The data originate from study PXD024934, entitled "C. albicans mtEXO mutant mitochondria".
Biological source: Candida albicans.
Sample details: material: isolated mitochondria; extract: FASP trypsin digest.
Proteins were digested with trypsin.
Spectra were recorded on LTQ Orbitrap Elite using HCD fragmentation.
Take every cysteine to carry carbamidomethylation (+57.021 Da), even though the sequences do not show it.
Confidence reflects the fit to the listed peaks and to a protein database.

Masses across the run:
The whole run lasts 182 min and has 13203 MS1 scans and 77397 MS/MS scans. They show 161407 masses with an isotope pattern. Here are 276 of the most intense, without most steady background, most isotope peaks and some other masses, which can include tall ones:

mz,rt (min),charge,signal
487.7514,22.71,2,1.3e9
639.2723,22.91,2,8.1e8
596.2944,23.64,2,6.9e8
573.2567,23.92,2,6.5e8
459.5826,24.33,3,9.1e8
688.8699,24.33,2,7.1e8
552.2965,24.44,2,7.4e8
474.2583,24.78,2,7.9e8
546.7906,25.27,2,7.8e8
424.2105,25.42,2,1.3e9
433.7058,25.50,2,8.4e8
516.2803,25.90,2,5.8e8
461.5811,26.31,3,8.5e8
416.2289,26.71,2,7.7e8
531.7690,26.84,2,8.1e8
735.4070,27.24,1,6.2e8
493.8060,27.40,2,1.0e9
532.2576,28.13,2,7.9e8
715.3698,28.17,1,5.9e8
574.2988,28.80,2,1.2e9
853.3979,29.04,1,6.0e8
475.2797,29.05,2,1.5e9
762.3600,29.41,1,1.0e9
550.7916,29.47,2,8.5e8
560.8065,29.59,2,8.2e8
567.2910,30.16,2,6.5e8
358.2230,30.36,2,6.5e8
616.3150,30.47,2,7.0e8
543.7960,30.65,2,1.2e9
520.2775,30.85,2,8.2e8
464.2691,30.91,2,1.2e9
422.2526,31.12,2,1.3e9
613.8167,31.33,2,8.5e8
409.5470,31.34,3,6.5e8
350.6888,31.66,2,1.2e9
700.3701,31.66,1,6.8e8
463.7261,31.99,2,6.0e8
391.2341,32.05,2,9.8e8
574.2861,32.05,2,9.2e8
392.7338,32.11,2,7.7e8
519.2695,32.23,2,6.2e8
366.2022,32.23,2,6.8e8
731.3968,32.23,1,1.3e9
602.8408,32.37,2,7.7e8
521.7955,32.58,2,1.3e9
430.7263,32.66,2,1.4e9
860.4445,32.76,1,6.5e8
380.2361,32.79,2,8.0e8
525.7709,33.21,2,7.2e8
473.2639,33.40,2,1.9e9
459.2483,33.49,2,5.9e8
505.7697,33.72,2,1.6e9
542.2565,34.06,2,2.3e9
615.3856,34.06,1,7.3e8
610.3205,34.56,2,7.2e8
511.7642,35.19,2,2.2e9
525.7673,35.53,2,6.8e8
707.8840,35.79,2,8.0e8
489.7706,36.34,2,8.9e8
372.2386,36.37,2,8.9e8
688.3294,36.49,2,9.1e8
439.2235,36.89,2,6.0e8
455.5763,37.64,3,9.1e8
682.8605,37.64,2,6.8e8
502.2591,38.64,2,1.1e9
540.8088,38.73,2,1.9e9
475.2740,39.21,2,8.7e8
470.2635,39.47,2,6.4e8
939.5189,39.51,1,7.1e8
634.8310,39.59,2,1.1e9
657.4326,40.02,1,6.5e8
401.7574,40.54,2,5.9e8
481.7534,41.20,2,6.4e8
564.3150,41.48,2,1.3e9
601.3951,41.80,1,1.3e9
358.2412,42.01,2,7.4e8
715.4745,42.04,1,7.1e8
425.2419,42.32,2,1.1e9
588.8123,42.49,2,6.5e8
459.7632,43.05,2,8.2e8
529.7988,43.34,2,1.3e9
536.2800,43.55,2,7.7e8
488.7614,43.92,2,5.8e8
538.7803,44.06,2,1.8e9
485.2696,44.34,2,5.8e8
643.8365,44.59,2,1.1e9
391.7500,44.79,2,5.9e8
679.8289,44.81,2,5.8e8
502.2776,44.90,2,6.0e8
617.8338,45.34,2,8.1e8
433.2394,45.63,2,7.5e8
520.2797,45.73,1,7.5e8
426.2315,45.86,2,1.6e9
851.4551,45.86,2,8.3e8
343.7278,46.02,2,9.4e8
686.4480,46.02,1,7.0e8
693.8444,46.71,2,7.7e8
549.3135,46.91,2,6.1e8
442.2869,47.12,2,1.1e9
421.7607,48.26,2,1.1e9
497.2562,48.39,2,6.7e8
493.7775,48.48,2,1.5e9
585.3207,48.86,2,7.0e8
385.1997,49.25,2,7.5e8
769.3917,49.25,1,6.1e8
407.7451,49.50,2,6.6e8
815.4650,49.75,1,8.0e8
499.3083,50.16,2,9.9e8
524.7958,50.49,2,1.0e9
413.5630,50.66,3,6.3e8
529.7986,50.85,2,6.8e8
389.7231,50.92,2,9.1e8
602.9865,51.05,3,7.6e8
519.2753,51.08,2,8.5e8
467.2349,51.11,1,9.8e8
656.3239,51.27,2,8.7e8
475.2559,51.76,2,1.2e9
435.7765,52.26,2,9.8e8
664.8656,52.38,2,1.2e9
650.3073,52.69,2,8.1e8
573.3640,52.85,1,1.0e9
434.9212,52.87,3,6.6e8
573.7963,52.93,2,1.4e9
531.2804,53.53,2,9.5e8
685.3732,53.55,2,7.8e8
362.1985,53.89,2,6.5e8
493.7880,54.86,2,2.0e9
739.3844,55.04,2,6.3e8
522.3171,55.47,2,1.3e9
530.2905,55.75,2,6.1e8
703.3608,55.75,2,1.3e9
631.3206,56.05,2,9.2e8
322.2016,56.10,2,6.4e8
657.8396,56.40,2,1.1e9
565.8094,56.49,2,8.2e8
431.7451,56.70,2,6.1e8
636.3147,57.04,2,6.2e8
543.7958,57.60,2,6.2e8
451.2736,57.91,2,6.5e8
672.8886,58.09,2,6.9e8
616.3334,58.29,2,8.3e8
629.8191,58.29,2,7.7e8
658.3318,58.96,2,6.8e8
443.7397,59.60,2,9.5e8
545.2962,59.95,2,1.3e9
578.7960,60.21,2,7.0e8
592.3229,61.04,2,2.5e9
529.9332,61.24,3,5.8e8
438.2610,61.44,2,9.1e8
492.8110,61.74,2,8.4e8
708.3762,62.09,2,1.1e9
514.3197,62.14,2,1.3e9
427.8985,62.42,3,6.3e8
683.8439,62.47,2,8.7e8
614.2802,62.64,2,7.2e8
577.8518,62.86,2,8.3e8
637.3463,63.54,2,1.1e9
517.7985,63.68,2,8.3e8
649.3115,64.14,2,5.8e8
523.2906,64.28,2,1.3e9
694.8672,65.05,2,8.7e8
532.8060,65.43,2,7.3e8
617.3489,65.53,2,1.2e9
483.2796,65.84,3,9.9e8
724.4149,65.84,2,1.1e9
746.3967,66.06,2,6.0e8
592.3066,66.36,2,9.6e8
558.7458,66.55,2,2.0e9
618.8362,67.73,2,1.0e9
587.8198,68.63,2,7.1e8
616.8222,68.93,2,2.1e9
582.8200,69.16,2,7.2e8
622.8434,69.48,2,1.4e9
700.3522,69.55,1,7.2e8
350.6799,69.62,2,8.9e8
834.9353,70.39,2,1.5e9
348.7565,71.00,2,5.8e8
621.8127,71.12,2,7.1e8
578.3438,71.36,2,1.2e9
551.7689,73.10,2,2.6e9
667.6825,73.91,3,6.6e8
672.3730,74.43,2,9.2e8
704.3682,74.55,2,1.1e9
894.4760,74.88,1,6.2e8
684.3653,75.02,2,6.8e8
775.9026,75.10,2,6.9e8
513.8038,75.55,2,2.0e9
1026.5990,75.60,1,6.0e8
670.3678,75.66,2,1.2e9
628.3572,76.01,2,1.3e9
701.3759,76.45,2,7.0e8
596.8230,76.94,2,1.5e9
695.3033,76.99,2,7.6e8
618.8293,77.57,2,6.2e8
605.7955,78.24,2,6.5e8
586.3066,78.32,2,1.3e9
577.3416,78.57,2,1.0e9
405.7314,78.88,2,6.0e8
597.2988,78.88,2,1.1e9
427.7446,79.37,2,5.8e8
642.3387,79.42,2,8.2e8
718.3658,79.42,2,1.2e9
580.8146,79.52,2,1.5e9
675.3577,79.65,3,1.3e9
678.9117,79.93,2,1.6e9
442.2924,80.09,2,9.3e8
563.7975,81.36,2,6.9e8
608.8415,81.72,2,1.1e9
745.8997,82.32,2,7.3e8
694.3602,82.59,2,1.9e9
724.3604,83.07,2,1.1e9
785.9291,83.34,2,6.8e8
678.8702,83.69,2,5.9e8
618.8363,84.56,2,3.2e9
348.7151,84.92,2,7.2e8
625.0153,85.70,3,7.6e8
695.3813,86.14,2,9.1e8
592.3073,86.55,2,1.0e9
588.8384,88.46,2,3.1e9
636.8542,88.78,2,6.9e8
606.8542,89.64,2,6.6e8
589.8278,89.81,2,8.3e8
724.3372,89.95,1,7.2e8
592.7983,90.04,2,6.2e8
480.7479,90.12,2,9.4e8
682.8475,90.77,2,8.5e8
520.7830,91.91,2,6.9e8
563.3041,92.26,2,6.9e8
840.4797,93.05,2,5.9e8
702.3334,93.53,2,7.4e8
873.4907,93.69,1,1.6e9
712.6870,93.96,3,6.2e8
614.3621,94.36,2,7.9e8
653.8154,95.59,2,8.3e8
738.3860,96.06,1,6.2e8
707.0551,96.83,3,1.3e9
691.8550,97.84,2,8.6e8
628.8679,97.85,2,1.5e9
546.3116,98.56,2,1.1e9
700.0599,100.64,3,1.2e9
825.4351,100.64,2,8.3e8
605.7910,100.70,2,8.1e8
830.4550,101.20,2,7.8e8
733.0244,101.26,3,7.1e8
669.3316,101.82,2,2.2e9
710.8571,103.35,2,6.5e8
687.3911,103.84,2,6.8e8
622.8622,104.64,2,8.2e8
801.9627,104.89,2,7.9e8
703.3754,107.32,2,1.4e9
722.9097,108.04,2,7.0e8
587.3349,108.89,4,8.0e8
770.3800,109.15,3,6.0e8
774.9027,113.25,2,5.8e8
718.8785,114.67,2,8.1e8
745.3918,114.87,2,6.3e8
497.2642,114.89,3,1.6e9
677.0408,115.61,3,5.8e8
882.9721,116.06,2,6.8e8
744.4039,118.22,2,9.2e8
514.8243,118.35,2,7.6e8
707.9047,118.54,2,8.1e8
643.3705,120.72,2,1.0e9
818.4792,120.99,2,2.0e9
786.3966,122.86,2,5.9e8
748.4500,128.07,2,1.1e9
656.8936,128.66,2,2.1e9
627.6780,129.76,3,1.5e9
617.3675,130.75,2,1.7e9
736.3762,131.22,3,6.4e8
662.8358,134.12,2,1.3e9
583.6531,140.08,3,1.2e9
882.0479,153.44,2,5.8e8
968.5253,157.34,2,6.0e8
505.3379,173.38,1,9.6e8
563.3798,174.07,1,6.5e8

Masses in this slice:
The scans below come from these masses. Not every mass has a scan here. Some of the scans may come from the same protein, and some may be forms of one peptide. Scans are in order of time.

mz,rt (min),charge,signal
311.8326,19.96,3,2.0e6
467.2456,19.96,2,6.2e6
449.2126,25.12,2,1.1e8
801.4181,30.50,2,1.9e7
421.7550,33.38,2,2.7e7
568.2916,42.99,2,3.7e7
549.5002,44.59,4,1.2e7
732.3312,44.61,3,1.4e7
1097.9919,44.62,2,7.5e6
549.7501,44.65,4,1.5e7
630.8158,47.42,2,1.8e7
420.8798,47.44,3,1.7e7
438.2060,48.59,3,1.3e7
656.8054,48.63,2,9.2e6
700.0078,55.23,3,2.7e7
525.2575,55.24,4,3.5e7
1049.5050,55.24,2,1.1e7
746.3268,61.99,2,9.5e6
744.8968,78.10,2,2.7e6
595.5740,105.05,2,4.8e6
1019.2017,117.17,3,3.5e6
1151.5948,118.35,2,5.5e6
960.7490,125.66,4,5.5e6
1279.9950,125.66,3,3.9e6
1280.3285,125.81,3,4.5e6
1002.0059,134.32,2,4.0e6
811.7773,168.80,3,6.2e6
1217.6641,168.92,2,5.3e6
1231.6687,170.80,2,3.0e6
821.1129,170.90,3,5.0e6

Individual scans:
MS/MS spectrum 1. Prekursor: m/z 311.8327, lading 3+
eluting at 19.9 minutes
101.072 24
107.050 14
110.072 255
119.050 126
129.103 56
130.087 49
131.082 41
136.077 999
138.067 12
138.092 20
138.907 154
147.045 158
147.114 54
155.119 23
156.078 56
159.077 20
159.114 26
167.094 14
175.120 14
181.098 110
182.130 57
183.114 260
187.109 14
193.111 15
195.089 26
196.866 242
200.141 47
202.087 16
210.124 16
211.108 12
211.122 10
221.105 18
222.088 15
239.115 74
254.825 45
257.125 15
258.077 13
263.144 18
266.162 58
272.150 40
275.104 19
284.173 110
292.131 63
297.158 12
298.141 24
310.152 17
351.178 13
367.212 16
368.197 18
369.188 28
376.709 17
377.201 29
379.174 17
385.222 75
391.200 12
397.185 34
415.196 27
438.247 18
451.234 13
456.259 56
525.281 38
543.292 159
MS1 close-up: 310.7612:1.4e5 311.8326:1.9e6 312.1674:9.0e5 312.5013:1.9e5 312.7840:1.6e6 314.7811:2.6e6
Putative peptide: YQVSATHK
Confidence: confident
Protein: 3-hydroxy-3-methylglutaryl-coenzyme A reductase 1 (HMG1, A0A1D8PD39)
Fragment ions: [(101.072, "imm. Q"), (110.072, "imm. H"), (129.103, "y1-18"), (130.087, "y1-17"), (131.082, "int. SA-28"), (136.077, "imm. Y"), (147.114, "y1"), (159.077, "int. SA"), (159.114, "int. VS-28"), (187.109, "int. VS"), (211.122, "int. TH-28"), (221.105, "int. TH-18"), (239.115, "int. TH"), (263.144, "y5-18^2+"), (266.162, "y2-18"), (272.150, "y5^2+"), (275.104, "b2-17"), (284.173, "y2"), (292.131, "b2"), (310.152, "int. ATH"), (367.212, "y3-18"), (368.197, "y3-17"), (376.709, "y7-18^2+"), (377.201, "y7-17^2+"), (385.222, "y3"), (391.200, "b3"), (397.185, "int. SATH"), (438.247, "y4-18"), (456.259, "y4"), (525.281, "y5-18"), (543.292, "y5")]

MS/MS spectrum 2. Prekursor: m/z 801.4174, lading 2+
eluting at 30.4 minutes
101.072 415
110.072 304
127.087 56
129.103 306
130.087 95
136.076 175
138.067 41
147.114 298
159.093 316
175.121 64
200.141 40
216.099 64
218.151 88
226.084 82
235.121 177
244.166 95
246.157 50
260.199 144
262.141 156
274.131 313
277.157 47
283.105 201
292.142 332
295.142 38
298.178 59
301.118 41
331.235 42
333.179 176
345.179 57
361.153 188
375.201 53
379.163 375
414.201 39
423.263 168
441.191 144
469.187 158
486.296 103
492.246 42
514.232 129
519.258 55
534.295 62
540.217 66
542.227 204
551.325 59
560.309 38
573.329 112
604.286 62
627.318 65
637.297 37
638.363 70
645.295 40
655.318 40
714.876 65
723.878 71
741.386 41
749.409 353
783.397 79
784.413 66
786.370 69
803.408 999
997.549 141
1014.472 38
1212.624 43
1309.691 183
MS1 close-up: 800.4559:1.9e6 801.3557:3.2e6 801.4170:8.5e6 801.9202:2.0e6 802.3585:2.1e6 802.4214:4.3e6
Putative peptide: GPHPTNPGANAQQLAK at M+1
Confidence: confident
Protein: 3-hydroxy-3-methylglutaryl-coenzyme A reductase 1 (HMG1, A0A1D8PD39)
Fragment ions: [(101.072, "imm. Q"), (110.072, "imm. H"), (127.087, "a2"), (129.103, "y1-18"), (130.087, "y1-17"), (147.114, "y1"), (200.141, "y2-18"), (218.151, "y2"), (274.131, "b3-18"), (292.142, "b3"), (331.235, "y3"), (604.286, "b6"), (714.876, "y14-18^2+"), (723.878, "y14^2+"), (997.549, "y10"), (1014.472, "b11"), (1212.624, "y12"), (1309.691, "y13")]

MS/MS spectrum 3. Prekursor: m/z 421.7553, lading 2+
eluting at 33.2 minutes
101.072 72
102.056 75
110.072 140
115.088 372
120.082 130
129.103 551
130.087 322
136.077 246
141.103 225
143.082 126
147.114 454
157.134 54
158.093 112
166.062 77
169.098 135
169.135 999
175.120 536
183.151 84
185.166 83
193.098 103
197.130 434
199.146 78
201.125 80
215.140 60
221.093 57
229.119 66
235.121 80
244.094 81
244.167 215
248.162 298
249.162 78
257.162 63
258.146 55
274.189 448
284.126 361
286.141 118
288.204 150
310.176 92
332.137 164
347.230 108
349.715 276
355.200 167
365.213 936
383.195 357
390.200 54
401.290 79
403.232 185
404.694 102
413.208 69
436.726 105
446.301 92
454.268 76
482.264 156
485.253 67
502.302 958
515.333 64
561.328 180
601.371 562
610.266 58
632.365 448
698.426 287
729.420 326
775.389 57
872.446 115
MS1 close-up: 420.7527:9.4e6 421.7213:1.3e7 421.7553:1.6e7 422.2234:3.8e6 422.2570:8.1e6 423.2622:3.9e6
Putative peptide: IPADVVTK
Confidence: confident
Protein: 3-hydroxy-3-methylglutaryl-coenzyme A reductase 1 (HMG1, A0A1D8PD39)
Fragment ions: [(129.103, "y1-18"), (130.087, "y1-17"), (147.114, "y1"), (183.151, "a2"), (215.140, "y4-17^2+"), (248.162, "y2"), (284.126, "int. PAD"), (286.141, "int. ADV"), (347.230, "y3"), (365.213, "y7^2+"), (383.195, "int. PADV"), (446.301, "y4"), (482.264, "int. PADVV"), (561.328, "y5"), (632.365, "y6"), (729.420, "y7")]

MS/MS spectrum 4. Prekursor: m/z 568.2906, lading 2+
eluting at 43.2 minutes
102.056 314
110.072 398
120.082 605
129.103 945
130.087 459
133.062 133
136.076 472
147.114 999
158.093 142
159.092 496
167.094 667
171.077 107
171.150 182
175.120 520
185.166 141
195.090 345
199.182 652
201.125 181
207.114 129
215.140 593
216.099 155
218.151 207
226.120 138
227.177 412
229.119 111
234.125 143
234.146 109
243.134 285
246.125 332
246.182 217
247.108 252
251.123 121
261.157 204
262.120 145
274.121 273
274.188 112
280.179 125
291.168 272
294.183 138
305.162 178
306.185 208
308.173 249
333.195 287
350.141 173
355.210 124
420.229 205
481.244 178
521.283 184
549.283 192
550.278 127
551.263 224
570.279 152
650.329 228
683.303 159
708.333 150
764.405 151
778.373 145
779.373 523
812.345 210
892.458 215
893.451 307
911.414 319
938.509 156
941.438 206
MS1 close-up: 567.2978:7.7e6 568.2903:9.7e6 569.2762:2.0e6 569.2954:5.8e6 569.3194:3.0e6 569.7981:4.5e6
Putative peptide: LEEGSVTCIK
Confidence: confident
Protein: 3-hydroxy-3-methylglutaryl-coenzyme A reductase 1 (HMG1, A0A1D8PD39)
Fragment ions: [(102.056, "imm. E"), (129.103, "y1-18"), (130.087, "y1-17"), (147.114, "y1"), (215.140, "a2"), (243.134, "b2"), (420.229, "y3"), (521.283, "y4"), (764.405, "y7"), (893.451, "y8")]

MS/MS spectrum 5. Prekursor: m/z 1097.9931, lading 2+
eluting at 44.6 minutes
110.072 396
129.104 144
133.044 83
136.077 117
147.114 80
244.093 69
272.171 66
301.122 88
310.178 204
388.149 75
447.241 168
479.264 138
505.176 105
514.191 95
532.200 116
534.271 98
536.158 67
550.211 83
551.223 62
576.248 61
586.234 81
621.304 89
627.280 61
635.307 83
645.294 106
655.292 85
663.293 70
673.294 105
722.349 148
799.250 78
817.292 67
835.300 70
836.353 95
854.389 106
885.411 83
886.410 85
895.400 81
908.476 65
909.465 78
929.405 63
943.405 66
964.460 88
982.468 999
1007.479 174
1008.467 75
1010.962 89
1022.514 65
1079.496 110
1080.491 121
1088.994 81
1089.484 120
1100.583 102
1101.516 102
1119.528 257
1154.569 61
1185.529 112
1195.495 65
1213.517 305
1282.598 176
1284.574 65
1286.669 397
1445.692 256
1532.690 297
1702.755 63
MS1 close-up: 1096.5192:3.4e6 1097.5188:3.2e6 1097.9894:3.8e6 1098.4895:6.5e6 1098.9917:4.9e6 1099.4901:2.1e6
Putative peptide: SSSGSSGISYYHPYTSSHYK
Confidence: confident
Protein: 3-hydroxy-3-methylglutaryl-coenzyme A reductase 1 (HMG1, A0A1D8PD39)
Fragment ions: [(110.072, "imm. H"), (129.104, "y1-18"), (136.077, "imm. Y"), (147.114, "y1"), (244.093, "b3-18"), (310.178, "y2"), (388.149, "b5-18"), (447.241, "y3"), (532.200, "b7-18"), (534.271, "y4"), (550.211, "b7"), (621.304, "y5"), (635.307, "a8"), (645.294, "b8-18"), (663.293, "b8"), (673.294, "int. PYTSSH"), (722.349, "y6"), (885.411, "y7"), (886.410, "y15-18^2+"), (943.405, "b18^2+"), (964.460, "y8-18"), (982.468, "y8"), (1010.962, "y18^2+"), (1088.994, "precursor-18^2+"), (1089.484, "precursor-17^2+"), (1101.516, "y9-18"), (1119.528, "y9"), (1185.529, "a12"), (1195.495, "b12-18"), (1213.517, "b12"), (1282.598, "y10"), (1532.690, "y12")]

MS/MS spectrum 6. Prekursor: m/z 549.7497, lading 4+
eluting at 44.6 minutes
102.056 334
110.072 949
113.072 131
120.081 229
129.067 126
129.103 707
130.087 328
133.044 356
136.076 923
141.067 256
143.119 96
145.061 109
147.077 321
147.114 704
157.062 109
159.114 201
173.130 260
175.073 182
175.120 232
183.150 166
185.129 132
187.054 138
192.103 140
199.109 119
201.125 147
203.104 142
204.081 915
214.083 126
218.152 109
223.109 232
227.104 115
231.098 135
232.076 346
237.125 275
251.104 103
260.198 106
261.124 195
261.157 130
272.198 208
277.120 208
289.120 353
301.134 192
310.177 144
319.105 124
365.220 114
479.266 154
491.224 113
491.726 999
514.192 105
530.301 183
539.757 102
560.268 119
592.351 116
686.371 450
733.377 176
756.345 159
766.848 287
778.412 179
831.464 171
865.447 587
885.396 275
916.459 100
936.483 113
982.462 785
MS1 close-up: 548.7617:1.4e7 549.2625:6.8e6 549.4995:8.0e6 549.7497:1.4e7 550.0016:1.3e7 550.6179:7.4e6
Putative peptide: SSSGSSGISYYHPYTSSHYK at M+1
Confidence: probable
Protein: 3-hydroxy-3-methylglutaryl-coenzyme A reductase 1 (HMG1, A0A1D8PD39)
Fragment ions: [(110.072, "imm. H"), (129.103, "y1-18"), (130.087, "y1-17"), (136.076, "imm. Y"), (147.077, "a2"), (147.114, "y1"), (157.062, "b2-18"), (175.073, "b2"), (310.177, "y2"), (560.268, "y9^2+"), (766.848, "y12^2+"), (885.396, "y7"), (982.462, "y8")]

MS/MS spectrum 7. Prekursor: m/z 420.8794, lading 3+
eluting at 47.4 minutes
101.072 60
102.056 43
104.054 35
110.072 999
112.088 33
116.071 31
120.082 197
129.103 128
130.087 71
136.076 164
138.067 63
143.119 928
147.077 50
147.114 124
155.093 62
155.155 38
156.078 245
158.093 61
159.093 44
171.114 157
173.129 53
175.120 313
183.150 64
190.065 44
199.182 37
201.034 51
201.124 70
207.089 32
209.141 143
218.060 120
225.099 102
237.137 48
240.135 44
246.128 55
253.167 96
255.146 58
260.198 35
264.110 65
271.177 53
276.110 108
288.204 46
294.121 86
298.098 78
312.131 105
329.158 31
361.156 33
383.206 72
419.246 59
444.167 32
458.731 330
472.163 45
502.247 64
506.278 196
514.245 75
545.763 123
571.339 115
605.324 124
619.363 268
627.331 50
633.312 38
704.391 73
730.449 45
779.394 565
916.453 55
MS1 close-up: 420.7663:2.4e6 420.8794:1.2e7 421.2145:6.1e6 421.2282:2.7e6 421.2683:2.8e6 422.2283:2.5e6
Putative peptide: AVSSHCLSMLR
Confidence: confident
Protein: 3-hydroxy-3-methylglutaryl-coenzyme A reductase 1 (HMG1, A0A1D8PD39)
Fragment ions: [(104.054, "imm. M"), (110.072, "imm. H"), (112.088, "imm. R-17"), (143.119, "a2"), (158.093, "y1-17"), (171.114, "b2"), (173.129, "int. LS-28"), (175.120, "y1"), (201.124, "int. LS"), (207.089, "int. SH-18"), (225.099, "int. SH"), (240.135, "b3-18"), (271.177, "y2-17"), (288.204, "y2"), (294.121, "int. SSH-18"), (298.098, "int. HC"), (312.131, "int. SSH"), (361.156, "int. CLS"), (419.246, "y3"), (458.731, "y7^2+"), (472.163, "int. SSHC"), (502.247, "y8^2+"), (506.278, "y4"), (545.763, "y9^2+"), (619.363, "y5"), (779.394, "y6"), (916.453, "y7")]

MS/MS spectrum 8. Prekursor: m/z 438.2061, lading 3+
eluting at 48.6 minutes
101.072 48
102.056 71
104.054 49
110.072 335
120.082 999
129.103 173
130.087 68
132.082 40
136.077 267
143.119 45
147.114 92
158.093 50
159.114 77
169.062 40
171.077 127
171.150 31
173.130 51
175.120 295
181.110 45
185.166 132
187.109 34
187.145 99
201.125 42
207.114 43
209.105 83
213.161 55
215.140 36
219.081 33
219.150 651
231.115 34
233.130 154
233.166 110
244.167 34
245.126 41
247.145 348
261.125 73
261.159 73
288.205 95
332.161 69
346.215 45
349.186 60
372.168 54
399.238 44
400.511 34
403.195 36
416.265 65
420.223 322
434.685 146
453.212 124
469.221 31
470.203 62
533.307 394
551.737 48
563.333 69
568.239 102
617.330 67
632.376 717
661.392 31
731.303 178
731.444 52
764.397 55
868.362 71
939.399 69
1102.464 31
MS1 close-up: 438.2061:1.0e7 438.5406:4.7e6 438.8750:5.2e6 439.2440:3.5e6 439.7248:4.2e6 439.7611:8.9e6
Putative peptide: LPYAHYDYDR
Confidence: confident
Protein: 3-hydroxy-3-methylglutaryl-coenzyme A reductase 1 (HMG1, A0A1D8PD39)
Fragment ions: [(110.072, "imm. H"), (136.077, "imm. Y"), (158.093, "y1-17"), (175.120, "y1"), (332.161, "int. PYA"), (346.215, "a3"), (372.168, "int. YAH"), (400.511, "y9^3+"), (434.685, "y6^2+"), (453.212, "y3"), (469.221, "int. PYAH"), (470.203, "y7^2+"), (551.737, "y8^2+"), (568.239, "y4"), (731.303, "y5"), (868.362, "y6"), (939.399, "y7"), (1102.464, "y8")]

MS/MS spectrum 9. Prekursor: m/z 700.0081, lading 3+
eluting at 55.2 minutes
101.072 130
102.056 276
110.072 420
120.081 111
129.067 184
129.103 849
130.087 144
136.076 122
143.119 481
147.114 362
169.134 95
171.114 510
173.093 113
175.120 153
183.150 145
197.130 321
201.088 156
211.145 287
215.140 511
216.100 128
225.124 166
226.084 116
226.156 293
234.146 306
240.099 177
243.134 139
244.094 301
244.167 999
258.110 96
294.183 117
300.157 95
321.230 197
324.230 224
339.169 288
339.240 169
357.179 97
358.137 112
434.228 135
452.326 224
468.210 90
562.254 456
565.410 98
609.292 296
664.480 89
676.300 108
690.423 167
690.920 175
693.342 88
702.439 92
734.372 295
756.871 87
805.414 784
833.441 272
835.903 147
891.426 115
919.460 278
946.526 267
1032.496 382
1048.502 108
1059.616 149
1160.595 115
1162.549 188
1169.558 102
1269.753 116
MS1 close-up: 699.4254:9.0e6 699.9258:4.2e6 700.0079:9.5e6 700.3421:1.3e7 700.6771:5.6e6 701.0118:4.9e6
Putative peptide: VAEQSATIEHPNEHNFFK
Confidence: probable
Protein: 3-hydroxy-3-methylglutaryl-coenzyme A reductase 1 (HMG1, A0A1D8PD39)
Fragment ions: [(101.072, "imm. Q"), (102.056, "imm. E"), (110.072, "imm. H"), (120.081, "imm. F"), (129.103, "y1-18"), (130.087, "y1-17"), (143.119, "a2"), (147.114, "y1"), (171.114, "b2"), (294.183, "y2"), (300.157, "b3"), (756.871, "y12^2+"), (835.903, "y14^2+"), (891.426, "y15-17^2+"), (1032.496, "y8"), (1048.502, "b10-18"), (1169.558, "y9")]
Probably co-isolated: KPLIIVGSGVAESK [z=2] - b2 226.156, y2 234.146, b3 339.240, y4 434.228, b4 452.326, b5 565.410, b6 664.480, y8 734.372, y9 833.441, y10 946.526, y11 1059.616, y13 1269.753

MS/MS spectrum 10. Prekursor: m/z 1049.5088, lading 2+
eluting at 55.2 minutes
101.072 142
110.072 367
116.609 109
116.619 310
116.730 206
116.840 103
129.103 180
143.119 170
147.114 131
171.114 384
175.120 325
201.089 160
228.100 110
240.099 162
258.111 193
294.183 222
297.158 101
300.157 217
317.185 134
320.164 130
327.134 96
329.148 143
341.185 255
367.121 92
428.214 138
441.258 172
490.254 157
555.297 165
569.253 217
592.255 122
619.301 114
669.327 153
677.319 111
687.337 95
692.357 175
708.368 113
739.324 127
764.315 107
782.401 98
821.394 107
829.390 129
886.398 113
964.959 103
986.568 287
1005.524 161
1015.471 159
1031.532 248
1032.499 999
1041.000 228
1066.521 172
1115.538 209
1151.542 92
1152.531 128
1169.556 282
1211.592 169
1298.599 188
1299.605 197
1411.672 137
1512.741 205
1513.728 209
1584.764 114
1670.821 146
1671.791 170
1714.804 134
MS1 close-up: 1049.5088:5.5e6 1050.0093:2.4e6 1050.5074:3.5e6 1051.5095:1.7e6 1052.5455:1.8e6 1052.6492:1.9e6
Same neutral mass as scan 9, at another charge and at about the same time. Shared peaks include that scan's b2, b3, y1, y2, y8 and y9.
Putative peptide: VAEQSATIEHPNEHNFFK
Confidence: confident
Protein: 3-hydroxy-3-methylglutaryl-coenzyme A reductase 1 (HMG1, A0A1D8PD39)
Fragment ions: [(101.072, "imm. Q"), (110.072, "imm. H"), (129.103, "y1-18"), (143.119, "a2"), (147.114, "y1"), (171.114, "b2"), (201.089, "int. AE"), (240.099, "int. EQ-18"), (258.111, "int. EQ"), (294.183, "y2"), (300.157, "b3"), (329.148, "int. AEQ"), (428.214, "b4"), (441.258, "y3"), (555.297, "y4"), (569.253, "b6-17"), (592.255, "int. PNEHN"), (669.327, "b7-18"), (687.337, "b7"), (692.357, "y5"), (739.324, "int. PNEHNF"), (782.401, "b8-18"), (821.394, "y6"), (829.390, "b15^2+"), (1015.471, "y8-17"), (1032.499, "y8"), (1041.000, "precursor-17^2+"), (1066.521, "b10"), (1151.542, "y9-18"), (1152.531, "y9-17"), (1169.556, "y9"), (1298.599, "y10"), (1299.605, "y10 iso1"), (1411.672, "y11"), (1512.741, "y12"), (1670.821, "y14")]

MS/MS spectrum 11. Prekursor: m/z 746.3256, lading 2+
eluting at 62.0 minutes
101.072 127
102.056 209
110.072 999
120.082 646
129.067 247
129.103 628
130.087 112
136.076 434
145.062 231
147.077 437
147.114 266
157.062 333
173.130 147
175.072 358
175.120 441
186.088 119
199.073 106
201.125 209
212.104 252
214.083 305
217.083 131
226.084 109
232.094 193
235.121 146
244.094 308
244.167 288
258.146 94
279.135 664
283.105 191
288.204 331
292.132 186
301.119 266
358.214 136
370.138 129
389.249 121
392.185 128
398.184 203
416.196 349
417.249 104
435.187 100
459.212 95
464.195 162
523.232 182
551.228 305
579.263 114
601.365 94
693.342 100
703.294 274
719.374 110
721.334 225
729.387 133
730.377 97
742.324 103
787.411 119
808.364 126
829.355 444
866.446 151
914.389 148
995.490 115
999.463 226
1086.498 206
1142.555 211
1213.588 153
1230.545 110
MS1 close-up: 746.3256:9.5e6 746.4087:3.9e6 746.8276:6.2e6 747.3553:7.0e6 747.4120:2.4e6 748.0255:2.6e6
Compared with scan 5, the neutral mass is about 703.33 Da lighter. Moved by the same mass: that scan's y8 to 279.135 (y2 here), y9 to 416.196 (y3 here), y10 to 579.263 (y4 here), y12 to 829.355 (y6 here).
Putative peptide: SSSGSSGISYYHPY
Confidence: confident
Protein: 3-hydroxy-3-methylglutaryl-coenzyme A reductase 1 (HMG1, A0A1D8PD39)
Fragment ions: [(110.072, "imm. H"), (136.076, "imm. Y"), (147.077, "a2"), (157.062, "b2-18"), (175.072, "b2"), (214.083, "int. SSG-18"), (232.094, "int. SSG"), (244.094, "b3-18"), (258.146, "int. SGI"), (279.135, "y2"), (301.119, "b4-18"), (398.184, "y3-18"), (416.196, "y3"), (464.195, "int. YYH"), (551.228, "int. SYYH"), (579.263, "y4"), (742.324, "y5"), (829.355, "y6"), (999.463, "y8"), (1086.498, "y9"), (1230.545, "y11")]

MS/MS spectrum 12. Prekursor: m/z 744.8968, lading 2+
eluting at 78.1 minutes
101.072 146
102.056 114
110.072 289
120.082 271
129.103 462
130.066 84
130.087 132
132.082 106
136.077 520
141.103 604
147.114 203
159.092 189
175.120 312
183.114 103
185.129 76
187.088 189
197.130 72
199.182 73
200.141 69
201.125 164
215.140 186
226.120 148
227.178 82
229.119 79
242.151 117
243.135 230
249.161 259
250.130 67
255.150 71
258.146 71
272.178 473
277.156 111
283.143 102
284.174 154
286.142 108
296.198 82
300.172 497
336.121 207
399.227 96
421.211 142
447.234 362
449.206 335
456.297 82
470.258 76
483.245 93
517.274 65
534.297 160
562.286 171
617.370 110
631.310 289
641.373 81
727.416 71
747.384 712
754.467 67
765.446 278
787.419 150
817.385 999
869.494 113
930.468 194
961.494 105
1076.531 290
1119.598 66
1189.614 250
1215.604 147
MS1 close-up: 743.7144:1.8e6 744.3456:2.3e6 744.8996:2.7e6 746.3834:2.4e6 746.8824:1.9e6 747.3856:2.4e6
Putative peptide: LWIDSEQGQATIK
Confidence: probable
Protein: 3-hydroxy-3-methylglutaryl-coenzyme A reductase 1 (HMG1, A0A1D8PD39)
Fragment ions: [(101.072, "imm. Q"), (102.056, "imm. E"), (129.103, "y1-18"), (130.087, "y1-17"), (147.114, "y1"), (159.092, "imm. W"), (272.178, "a2"), (300.172, "b2"), (617.370, "y6"), (727.416, "y7-18"), (961.494, "y9"), (1076.531, "y10"), (1189.614, "y11")]

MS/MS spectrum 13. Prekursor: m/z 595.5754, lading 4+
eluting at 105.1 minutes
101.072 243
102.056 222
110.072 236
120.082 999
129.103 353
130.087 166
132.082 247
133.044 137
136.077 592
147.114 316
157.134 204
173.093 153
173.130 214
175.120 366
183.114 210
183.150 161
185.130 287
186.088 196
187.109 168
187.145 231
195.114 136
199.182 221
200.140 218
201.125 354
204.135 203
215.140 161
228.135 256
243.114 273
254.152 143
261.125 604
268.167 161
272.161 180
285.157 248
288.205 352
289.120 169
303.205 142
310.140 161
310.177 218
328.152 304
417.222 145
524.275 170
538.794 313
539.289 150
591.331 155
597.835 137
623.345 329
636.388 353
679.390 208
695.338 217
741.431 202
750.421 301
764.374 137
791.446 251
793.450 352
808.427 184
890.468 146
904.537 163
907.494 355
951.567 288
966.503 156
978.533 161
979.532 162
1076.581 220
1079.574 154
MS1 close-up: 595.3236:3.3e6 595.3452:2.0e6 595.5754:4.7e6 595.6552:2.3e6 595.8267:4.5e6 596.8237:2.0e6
Putative peptide: VSIATIVANSSTASPEDVPHVVGK at M+1
Confidence: probable
Protein: 3-hydroxy-3-methylglutaryl-coenzyme A reductase 1 (HMG1, A0A1D8PD39)
Fragment ions: [(102.056, "imm. E"), (110.072, "imm. H"), (129.103, "y1-18"), (130.087, "y1-17"), (147.114, "y1"), (187.109, "b2"), (204.135, "y2"), (303.205, "y3"), (538.794, "y10^2+"), (636.388, "y6"), (979.532, "y9"), (1076.581, "y10")]

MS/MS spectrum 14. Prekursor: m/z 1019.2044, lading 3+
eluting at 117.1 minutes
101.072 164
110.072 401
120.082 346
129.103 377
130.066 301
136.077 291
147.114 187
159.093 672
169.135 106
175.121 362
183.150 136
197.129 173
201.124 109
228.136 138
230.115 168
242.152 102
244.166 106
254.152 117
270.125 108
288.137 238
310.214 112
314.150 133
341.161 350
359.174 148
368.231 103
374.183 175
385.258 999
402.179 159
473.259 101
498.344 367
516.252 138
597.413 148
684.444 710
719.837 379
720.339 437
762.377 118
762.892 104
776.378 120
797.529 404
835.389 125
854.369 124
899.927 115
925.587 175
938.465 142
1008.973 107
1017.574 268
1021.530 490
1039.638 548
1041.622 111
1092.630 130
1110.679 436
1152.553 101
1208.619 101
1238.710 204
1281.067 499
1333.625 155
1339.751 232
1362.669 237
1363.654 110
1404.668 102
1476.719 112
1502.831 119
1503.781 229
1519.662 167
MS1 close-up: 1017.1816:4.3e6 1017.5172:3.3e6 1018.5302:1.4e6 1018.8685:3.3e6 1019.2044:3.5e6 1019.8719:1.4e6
Putative peptide: WTAIDKEHINDDIYTQANQISVIPLR at M+2
Confidence: confident
Protein: 3-hydroxy-3-methylglutaryl-coenzyme A reductase 1 (HMG1, A0A1D8PD39)
Fragment ions: [(101.072, "imm. Q"), (110.072, "imm. H"), (136.077, "imm. Y"), (159.093, "imm. W"), (175.121, "y1"), (201.124, "int. IS"), (228.136, "int. IN"), (230.115, "int. TQ"), (242.152, "int. QI"), (270.125, "b2-18"), (288.137, "b2"), (310.214, "int. VIP"), (314.150, "int. QAN"), (341.161, "b3-18"), (359.174, "b3"), (368.231, "y3-17"), (385.258, "y3"), (498.344, "y4"), (597.413, "y5"), (684.444, "y6"), (719.837, "b12^2+"), (720.339, "b12^2+ iso1"), (776.378, "b13^2+"), (797.529, "y7"), (899.927, "b15-17^2+"), (925.587, "y8"), (1039.638, "y9"), (1110.679, "y10"), (1208.619, "b10"), (1238.710, "y11"), (1502.831, "y13")]

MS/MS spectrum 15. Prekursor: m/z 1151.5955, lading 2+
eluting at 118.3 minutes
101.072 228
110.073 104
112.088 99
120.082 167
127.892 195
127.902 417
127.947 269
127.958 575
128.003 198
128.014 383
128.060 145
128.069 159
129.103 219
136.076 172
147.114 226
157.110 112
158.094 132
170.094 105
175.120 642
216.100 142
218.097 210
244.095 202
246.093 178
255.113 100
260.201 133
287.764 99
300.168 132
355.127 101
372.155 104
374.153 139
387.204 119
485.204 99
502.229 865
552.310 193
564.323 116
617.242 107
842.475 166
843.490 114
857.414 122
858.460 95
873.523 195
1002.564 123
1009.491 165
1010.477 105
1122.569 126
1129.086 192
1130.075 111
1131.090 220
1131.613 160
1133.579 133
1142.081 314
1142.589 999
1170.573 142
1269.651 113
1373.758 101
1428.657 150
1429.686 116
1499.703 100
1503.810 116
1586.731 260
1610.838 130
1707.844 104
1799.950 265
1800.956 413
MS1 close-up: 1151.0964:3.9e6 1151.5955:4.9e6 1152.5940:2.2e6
Putative peptide: RTEDLQNALEEEGISSLVAAR at M+1
Confidence: probable
Protein: 3-hydroxy-3-methylglutaryl-coenzyme A reductase 1 (HMG1, A0A1D8PD39)
Fragment ions: [(101.072, "imm. Q"), (112.088, "imm. R-17"), (157.110, "y1-18"), (158.094, "y1-17"), (175.120, "y1"), (300.168, "y3-17"), (387.204, "b3"), (485.204, "b4-17"), (502.229, "b4"), (857.414, "b7"), (873.523, "y9"), (1002.564, "y10"), (1131.613, "y11"), (1142.081, "precursor-18^2+"), (1142.589, "precursor-17^2+"), (1170.573, "b10"), (1373.758, "y13"), (1428.657, "b12"), (1799.950, "y17"), (1800.956, "y17 iso1")]

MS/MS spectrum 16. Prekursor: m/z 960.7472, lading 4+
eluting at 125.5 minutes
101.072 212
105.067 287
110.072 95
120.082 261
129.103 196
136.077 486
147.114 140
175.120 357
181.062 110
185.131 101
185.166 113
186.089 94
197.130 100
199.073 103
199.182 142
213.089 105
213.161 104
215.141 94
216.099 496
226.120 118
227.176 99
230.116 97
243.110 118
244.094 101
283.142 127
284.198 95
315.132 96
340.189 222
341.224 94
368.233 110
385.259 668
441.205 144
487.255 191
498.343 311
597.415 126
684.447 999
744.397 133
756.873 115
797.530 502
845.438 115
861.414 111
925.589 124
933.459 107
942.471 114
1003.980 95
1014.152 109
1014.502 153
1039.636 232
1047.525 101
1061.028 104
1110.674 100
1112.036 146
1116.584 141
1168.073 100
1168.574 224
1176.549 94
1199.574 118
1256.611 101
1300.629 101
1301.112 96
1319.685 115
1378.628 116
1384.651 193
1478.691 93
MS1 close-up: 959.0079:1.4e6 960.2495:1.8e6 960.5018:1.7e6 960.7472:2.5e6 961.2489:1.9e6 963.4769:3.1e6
Putative peptide: SQPDLDKWTAIDKEHIN(+0.98)DDIYTQANQISVIPLR at M+2
Confidence: possible
Alternative assignments: SQPDLDKWTAIDKEHINDDIYTQANQISVIPLR at M+3 - unlikely
Either deamidation, or the instrument picked a heavier isotope.
Protein: 3-hydroxy-3-methylglutaryl-coenzyme A reductase 1 (HMG1, A0A1D8PD39)
Fragment ions (top candidate): [(101.072, "imm. Q"), (110.072, "imm. H"), (136.077, "imm. Y"), (175.120, "y1"), (185.131, "int. AI"), (185.166, "int. VI-28"), (186.089, "int. AN"), (199.073, "b2-17"), (213.089, "int. PD"), (213.161, "int. VI"), (216.099, "b2"), (226.120, "int. QP"), (230.116, "int. TQ"), (243.110, "int. NQ"), (368.233, "y3-17"), (385.259, "y3"), (441.205, "int. PDLD"), (498.343, "y4"), (597.415, "y5"), (684.447, "y6"), (797.530, "y7"), (925.589, "y8"), (1014.502, "b26^3+"), (1039.636, "y9"), (1110.674, "y10"), (1112.036, "b19^2+"), (1168.574, "b20^2+"), (1300.629, "b22^2+")]

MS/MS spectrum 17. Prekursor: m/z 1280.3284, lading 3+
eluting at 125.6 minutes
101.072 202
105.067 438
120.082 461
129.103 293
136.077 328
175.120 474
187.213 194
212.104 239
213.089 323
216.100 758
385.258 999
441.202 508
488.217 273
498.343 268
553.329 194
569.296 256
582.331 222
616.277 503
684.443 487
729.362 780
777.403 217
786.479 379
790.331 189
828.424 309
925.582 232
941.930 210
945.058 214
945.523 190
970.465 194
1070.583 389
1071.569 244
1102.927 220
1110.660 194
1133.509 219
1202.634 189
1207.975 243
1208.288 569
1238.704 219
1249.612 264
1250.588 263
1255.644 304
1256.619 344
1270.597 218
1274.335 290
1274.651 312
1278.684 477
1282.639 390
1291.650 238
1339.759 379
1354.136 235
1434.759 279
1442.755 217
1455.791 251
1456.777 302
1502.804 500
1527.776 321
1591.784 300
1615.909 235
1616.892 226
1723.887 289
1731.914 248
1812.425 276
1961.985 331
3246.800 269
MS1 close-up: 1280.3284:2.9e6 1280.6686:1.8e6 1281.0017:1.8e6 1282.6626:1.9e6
Putative peptide: SQPDLDKWTAIDKEHINDDIYTQANQISVIPLR at M+2
Confidence: likely
Alternative assignments: SQPDLDKWTAIDKEHIN(+0.98)DDIYTQANQISVIPLR at M+1 - unlikely
Either deamidation, or the instrument picked a heavier isotope.
Protein: 3-hydroxy-3-methylglutaryl-coenzyme A reductase 1 (HMG1, A0A1D8PD39)
Fragment ions (top candidate): [(101.072, "imm. Q"), (136.077, "imm. Y"), (175.120, "y1"), (216.100, "b2"), (385.258, "y3"), (441.202, "int. PDLD"), (498.343, "y4"), (569.296, "int. PDLDK"), (684.443, "y6"), (925.582, "y8"), (970.465, "b8"), (1110.660, "y10"), (1238.704, "y11"), (1249.612, "b21^2+"), (1255.644, "b11"), (1282.639, "y22-18^2+"), (1291.650, "y22^2+"), (1339.759, "y12"), (1502.804, "y13"), (1615.909, "y14")]

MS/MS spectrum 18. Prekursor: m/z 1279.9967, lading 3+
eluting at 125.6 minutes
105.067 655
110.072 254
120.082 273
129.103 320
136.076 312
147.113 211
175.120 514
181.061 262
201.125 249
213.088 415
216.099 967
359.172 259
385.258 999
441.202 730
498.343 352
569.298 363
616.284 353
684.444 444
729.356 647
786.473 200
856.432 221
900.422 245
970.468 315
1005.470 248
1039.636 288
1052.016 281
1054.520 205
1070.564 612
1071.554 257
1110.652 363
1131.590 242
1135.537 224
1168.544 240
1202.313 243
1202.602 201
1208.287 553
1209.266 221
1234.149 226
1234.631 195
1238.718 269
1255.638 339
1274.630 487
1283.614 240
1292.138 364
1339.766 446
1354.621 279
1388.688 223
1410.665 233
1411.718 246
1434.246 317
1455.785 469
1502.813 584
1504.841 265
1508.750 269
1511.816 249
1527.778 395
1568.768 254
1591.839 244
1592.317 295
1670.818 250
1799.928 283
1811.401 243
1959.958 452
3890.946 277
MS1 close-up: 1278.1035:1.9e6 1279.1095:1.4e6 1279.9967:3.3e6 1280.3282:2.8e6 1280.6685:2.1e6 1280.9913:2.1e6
Putative peptide: SQPDLDKWTAIDKEHIN(+0.98)DDIYTQANQISVIPLR
Confidence: possible
Alternative assignments: SQPDLDKWTAIDKEHINDDIYTQANQISVIPLR at M+1 - unlikely
Either deamidation, or the instrument picked a heavier isotope.
Protein: 3-hydroxy-3-methylglutaryl-coenzyme A reductase 1 (HMG1, A0A1D8PD39)
Fragment ions (top candidate): [(110.072, "imm. H"), (136.076, "imm. Y"), (175.120, "y1"), (216.099, "b2"), (359.172, "int. WTA"), (385.258, "y3"), (441.202, "int. PDLD"), (498.343, "y4"), (569.298, "int. PDLDK"), (684.444, "y6"), (970.468, "b8"), (1039.636, "y9"), (1054.520, "b18^2+"), (1110.652, "y10"), (1168.544, "b20^2+"), (1208.287, "y31^3+"), (1234.631, "y21^2+"), (1238.718, "y11"), (1255.638, "b11"), (1292.138, "y22^2+"), (1339.766, "y12"), (1502.813, "y13"), (1527.778, "y26^2+"), (1568.768, "b27-18^2+"), (1591.839, "y27^2+"), (1670.818, "b29^2+")]

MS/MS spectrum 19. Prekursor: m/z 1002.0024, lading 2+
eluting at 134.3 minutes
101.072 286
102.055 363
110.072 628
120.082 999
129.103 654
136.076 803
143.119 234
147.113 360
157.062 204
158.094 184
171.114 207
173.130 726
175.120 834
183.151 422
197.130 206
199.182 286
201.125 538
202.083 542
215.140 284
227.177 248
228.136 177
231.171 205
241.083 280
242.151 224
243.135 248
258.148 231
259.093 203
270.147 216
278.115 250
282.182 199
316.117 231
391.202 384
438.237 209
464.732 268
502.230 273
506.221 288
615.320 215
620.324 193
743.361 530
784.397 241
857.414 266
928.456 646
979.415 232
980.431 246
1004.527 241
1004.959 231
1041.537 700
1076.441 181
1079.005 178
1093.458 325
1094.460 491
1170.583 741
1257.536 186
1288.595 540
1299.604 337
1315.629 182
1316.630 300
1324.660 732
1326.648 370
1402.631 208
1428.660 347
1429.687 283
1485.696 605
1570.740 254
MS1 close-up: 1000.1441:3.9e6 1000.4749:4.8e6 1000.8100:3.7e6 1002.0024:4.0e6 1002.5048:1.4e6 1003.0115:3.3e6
Putative peptide: RTEDLQNALEEEGISSLV
Confidence: confident
Protein: 3-hydroxy-3-methylglutaryl-coenzyme A reductase 1 (HMG1, A0A1D8PD39)
Fragment ions: [(101.072, "imm. Q"), (102.055, "imm. E"), (231.171, "y2"), (258.148, "int. GIS"), (316.117, "int. EEG"), (502.230, "b4"), (615.320, "b5"), (743.361, "b6"), (857.414, "b7"), (928.456, "b8"), (1041.537, "b9"), (1170.583, "b10"), (1299.604, "b11"), (1428.660, "b12"), (1485.696, "b13")]

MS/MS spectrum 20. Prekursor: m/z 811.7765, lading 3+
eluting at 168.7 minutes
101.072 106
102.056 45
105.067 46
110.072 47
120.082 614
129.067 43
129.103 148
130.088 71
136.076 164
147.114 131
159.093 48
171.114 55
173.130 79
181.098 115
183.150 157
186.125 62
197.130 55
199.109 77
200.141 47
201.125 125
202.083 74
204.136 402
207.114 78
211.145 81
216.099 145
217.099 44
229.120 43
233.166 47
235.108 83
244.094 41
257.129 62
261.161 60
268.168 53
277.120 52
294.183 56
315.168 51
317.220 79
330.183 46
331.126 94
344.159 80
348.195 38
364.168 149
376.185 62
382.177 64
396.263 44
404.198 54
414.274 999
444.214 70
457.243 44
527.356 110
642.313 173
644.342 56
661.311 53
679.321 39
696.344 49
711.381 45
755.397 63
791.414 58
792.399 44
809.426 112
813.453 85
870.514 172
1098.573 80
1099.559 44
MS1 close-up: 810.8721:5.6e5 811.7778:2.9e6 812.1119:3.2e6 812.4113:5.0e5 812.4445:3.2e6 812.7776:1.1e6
Putative peptide: FSFLSNIPTLSQDISQQIPIGK
Confidence: probable
Protein: a variant or close relative of 3-hydroxy-3-methylglutaryl-coenzyme A reductase 1 (HMG1, A0A1D8PD39)
Fragment ions: [(101.072, "imm. Q"), (120.082, "imm. F"), (129.103, "y1-18"), (130.088, "y1-17"), (147.114, "y1"), (171.114, "int. IG"), (173.130, "int. LS-28"), (181.098, "int. PT-18"), (183.150, "int. IP-28"), (186.125, "y2-18"), (199.109, "int. PT"), (201.125, "int. LS"), (202.083, "int. SN"), (204.136, "y2"), (207.114, "a2"), (211.145, "int. IP"), (216.099, "int. SQ"), (217.099, "b2-18"), (229.120, "int. DI"), (233.166, "int. FL-28"), (235.108, "b2"), (244.094, "int. QD"), (257.129, "int. QQ"), (261.161, "int. FL"), (268.168, "int. PIG"), (315.168, "int. LSN"), (317.220, "y3"), (330.183, "int. SFL-18"), (331.126, "int. SQD"), (344.159, "int. SQQ"), (348.195, "int. SFL"), (364.168, "b3-18"), (382.177, "b3"), (396.263, "y4-18"), (414.274, "y4"), (444.214, "int. LSQD"), (457.243, "int. ISQQ"), (527.356, "y5"), (642.313, "int. PTLSQD"), (679.321, "b6-17"), (696.344, "b6"), (791.414, "b7-18"), (792.399, "b7-17"), (809.426, "b7"), (870.514, "y8")]

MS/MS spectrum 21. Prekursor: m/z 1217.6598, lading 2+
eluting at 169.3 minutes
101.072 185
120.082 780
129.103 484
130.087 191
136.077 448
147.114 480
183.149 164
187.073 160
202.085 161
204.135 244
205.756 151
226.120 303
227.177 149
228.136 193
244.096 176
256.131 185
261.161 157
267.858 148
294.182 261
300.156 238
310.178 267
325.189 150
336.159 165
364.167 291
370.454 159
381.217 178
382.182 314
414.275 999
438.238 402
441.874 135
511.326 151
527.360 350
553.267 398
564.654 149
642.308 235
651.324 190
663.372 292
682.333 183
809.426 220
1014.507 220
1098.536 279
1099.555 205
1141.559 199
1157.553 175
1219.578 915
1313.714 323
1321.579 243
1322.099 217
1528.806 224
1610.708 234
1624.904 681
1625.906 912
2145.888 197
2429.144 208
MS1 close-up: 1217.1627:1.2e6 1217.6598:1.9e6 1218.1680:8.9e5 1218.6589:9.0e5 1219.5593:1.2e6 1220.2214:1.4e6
Putative peptide: FSFLSNIPTLSQDISQQIPIGK at M+1
Confidence: probable
Protein: a variant or close relative of 3-hydroxy-3-methylglutaryl-coenzyme A reductase 1 (HMG1, A0A1D8PD39)
Fragment ions: [(101.072, "imm. Q"), (120.082, "imm. F"), (129.103, "y1-18"), (130.087, "y1-17"), (147.114, "y1"), (204.135, "y2"), (325.189, "int. NIP"), (364.167, "b3-18"), (382.182, "b3"), (414.275, "y4"), (527.360, "y5"), (809.426, "b7"), (1313.714, "y12"), (1624.904, "y15"), (1625.906, "y15 iso1")]

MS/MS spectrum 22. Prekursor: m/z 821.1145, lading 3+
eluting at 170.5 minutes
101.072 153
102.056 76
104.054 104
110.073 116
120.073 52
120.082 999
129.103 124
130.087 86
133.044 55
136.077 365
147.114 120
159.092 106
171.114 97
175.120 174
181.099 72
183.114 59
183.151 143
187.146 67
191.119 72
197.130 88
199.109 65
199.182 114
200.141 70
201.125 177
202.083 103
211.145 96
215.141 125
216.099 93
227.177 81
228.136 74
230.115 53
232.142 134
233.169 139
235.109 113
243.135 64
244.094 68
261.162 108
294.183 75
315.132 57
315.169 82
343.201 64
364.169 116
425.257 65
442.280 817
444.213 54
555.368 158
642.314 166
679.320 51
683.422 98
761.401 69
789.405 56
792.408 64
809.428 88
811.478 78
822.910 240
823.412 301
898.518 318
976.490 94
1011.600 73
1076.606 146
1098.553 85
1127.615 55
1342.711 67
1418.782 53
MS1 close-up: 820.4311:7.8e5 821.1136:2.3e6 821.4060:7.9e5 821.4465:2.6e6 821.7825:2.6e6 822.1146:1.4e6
Putative peptide: FSFLSNIPTLSQDISQQIPIGR
Confidence: probable
Protein: 3-hydroxy-3-methylglutaryl-coenzyme A reductase 1 (HMG1, A0A1D8PD39)
Fragment ions: [(101.072, "imm. Q"), (120.082, "imm. F"), (175.120, "y1"), (232.142, "y2"), (235.109, "b2"), (315.169, "int. LSN"), (364.169, "b3-18"), (425.257, "y4-17"), (442.280, "y4"), (444.213, "int. LSQD"), (555.368, "y5"), (642.314, "int. PTLSQD"), (679.320, "b6-17"), (683.422, "y6"), (792.408, "b7-17"), (809.428, "b7"), (811.478, "y7"), (898.518, "y8"), (1011.600, "y9")]

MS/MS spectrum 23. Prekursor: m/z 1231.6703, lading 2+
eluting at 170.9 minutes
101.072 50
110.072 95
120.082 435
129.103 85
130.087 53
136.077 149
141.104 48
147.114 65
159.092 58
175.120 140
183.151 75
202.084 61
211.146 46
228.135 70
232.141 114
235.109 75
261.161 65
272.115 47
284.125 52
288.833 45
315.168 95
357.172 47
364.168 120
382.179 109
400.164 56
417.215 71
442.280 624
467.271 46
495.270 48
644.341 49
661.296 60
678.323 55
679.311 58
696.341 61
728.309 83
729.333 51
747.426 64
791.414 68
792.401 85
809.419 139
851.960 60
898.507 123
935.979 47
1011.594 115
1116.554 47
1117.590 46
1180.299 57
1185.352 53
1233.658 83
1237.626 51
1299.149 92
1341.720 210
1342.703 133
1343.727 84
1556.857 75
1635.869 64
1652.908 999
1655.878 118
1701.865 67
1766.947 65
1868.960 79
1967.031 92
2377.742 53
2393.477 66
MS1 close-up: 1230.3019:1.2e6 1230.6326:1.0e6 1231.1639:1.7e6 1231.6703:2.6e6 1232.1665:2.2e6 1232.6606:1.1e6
Putative peptide: FSFLSNIPTLSQDISQQIPIGR at M+1
Confidence: confident
Protein: 3-hydroxy-3-methylglutaryl-coenzyme A reductase 1 (HMG1, A0A1D8PD39)
Fragment ions: [(101.072, "imm. Q"), (120.082, "imm. F"), (175.120, "y1"), (183.151, "int. IP-28"), (202.084, "int. SN"), (211.146, "int. IP"), (228.135, "int. NI"), (232.141, "y2"), (235.109, "b2"), (261.161, "int. FL"), (315.168, "int. LSN"), (364.168, "b3-18"), (382.179, "b3"), (442.280, "y4"), (467.271, "a4"), (495.270, "b4"), (678.323, "b6-18"), (679.311, "b6-17"), (696.341, "b6"), (791.414, "b7-18"), (792.401, "b7-17"), (809.419, "b7"), (898.507, "y8"), (1011.594, "y9"), (1341.720, "y12"), (1635.869, "y15-17"), (1652.908, "y15")]

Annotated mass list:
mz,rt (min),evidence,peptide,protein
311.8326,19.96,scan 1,YQVSATHK,HMG1
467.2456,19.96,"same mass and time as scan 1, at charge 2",YQVSATHK,HMG1
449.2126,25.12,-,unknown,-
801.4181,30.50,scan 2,GPHPTNPGANAQQLAK at M+1,HMG1
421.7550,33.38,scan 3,IPADVVTK,HMG1
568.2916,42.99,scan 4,LEEGSVTCIK,HMG1
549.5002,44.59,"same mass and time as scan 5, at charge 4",SSSGSSGISYYHPYTSSHYK,HMG1
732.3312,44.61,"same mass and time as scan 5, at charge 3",SSSGSSGISYYHPYTSSHYK,HMG1
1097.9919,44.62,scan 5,SSSGSSGISYYHPYTSSHYK,HMG1
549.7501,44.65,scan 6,SSSGSSGISYYHPYTSSHYK at M+1,HMG1
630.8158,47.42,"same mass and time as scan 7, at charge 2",AVSSHCLSMLR,HMG1
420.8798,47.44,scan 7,AVSSHCLSMLR,HMG1
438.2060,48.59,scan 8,LPYAHYDYDR,HMG1
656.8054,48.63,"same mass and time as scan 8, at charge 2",LPYAHYDYDR,HMG1
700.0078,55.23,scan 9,VAEQSATIEHPNEHNFFK,HMG1
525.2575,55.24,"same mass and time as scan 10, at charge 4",VAEQSATIEHPNEHNFFK,HMG1
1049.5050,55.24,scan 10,VAEQSATIEHPNEHNFFK,HMG1
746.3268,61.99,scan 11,SSSGSSGISYYHPY,HMG1
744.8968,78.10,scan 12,LWIDSEQGQATIK,HMG1
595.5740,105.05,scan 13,VSIATIVANSSTASPEDVPHVVGK at M+1,HMG1
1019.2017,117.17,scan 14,WTAIDKEHINDDIYTQANQISVIPLR at M+2,HMG1
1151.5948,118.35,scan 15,RTEDLQNALEEEGISSLVAAR at M+1,HMG1
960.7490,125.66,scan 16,SQPDLDKWTAIDKEHIN(+0.98)DDIYTQANQISVIPLR at M+2 (uncertain),HMG1
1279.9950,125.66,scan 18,SQPDLDKWTAIDKEHIN(+0.98)DDIYTQANQISVIPLR (uncertain),HMG1
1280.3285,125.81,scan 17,SQPDLDKWTAIDKEHINDDIYTQANQISVIPLR at M+2 (uncertain),HMG1
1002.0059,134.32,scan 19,RTEDLQNALEEEGISSLV,HMG1
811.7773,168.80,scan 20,FSFLSNIPTLSQDISQQIPIGK,a variant or close relative of HMG1
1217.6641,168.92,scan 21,FSFLSNIPTLSQDISQQIPIGK at M+1,a variant or close relative of HMG1
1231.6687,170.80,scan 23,FSFLSNIPTLSQDISQQIPIGR at M+1,HMG1
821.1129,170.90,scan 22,FSFLSNIPTLSQDISQQIPIGR,HMG1

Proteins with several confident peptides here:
- Scans 1, 2, 3, 4, 5, 6, 7, 8, 9, 10, 11, 12, 13, 14, 15, 16, 17, 18, 19, 20, 21, 22 and 23: 17 peptides of 3-hydroxy-3-methylglutaryl-coenzyme A reductase 1 (HMG1, A0A1D8PD39) or of its close relatives.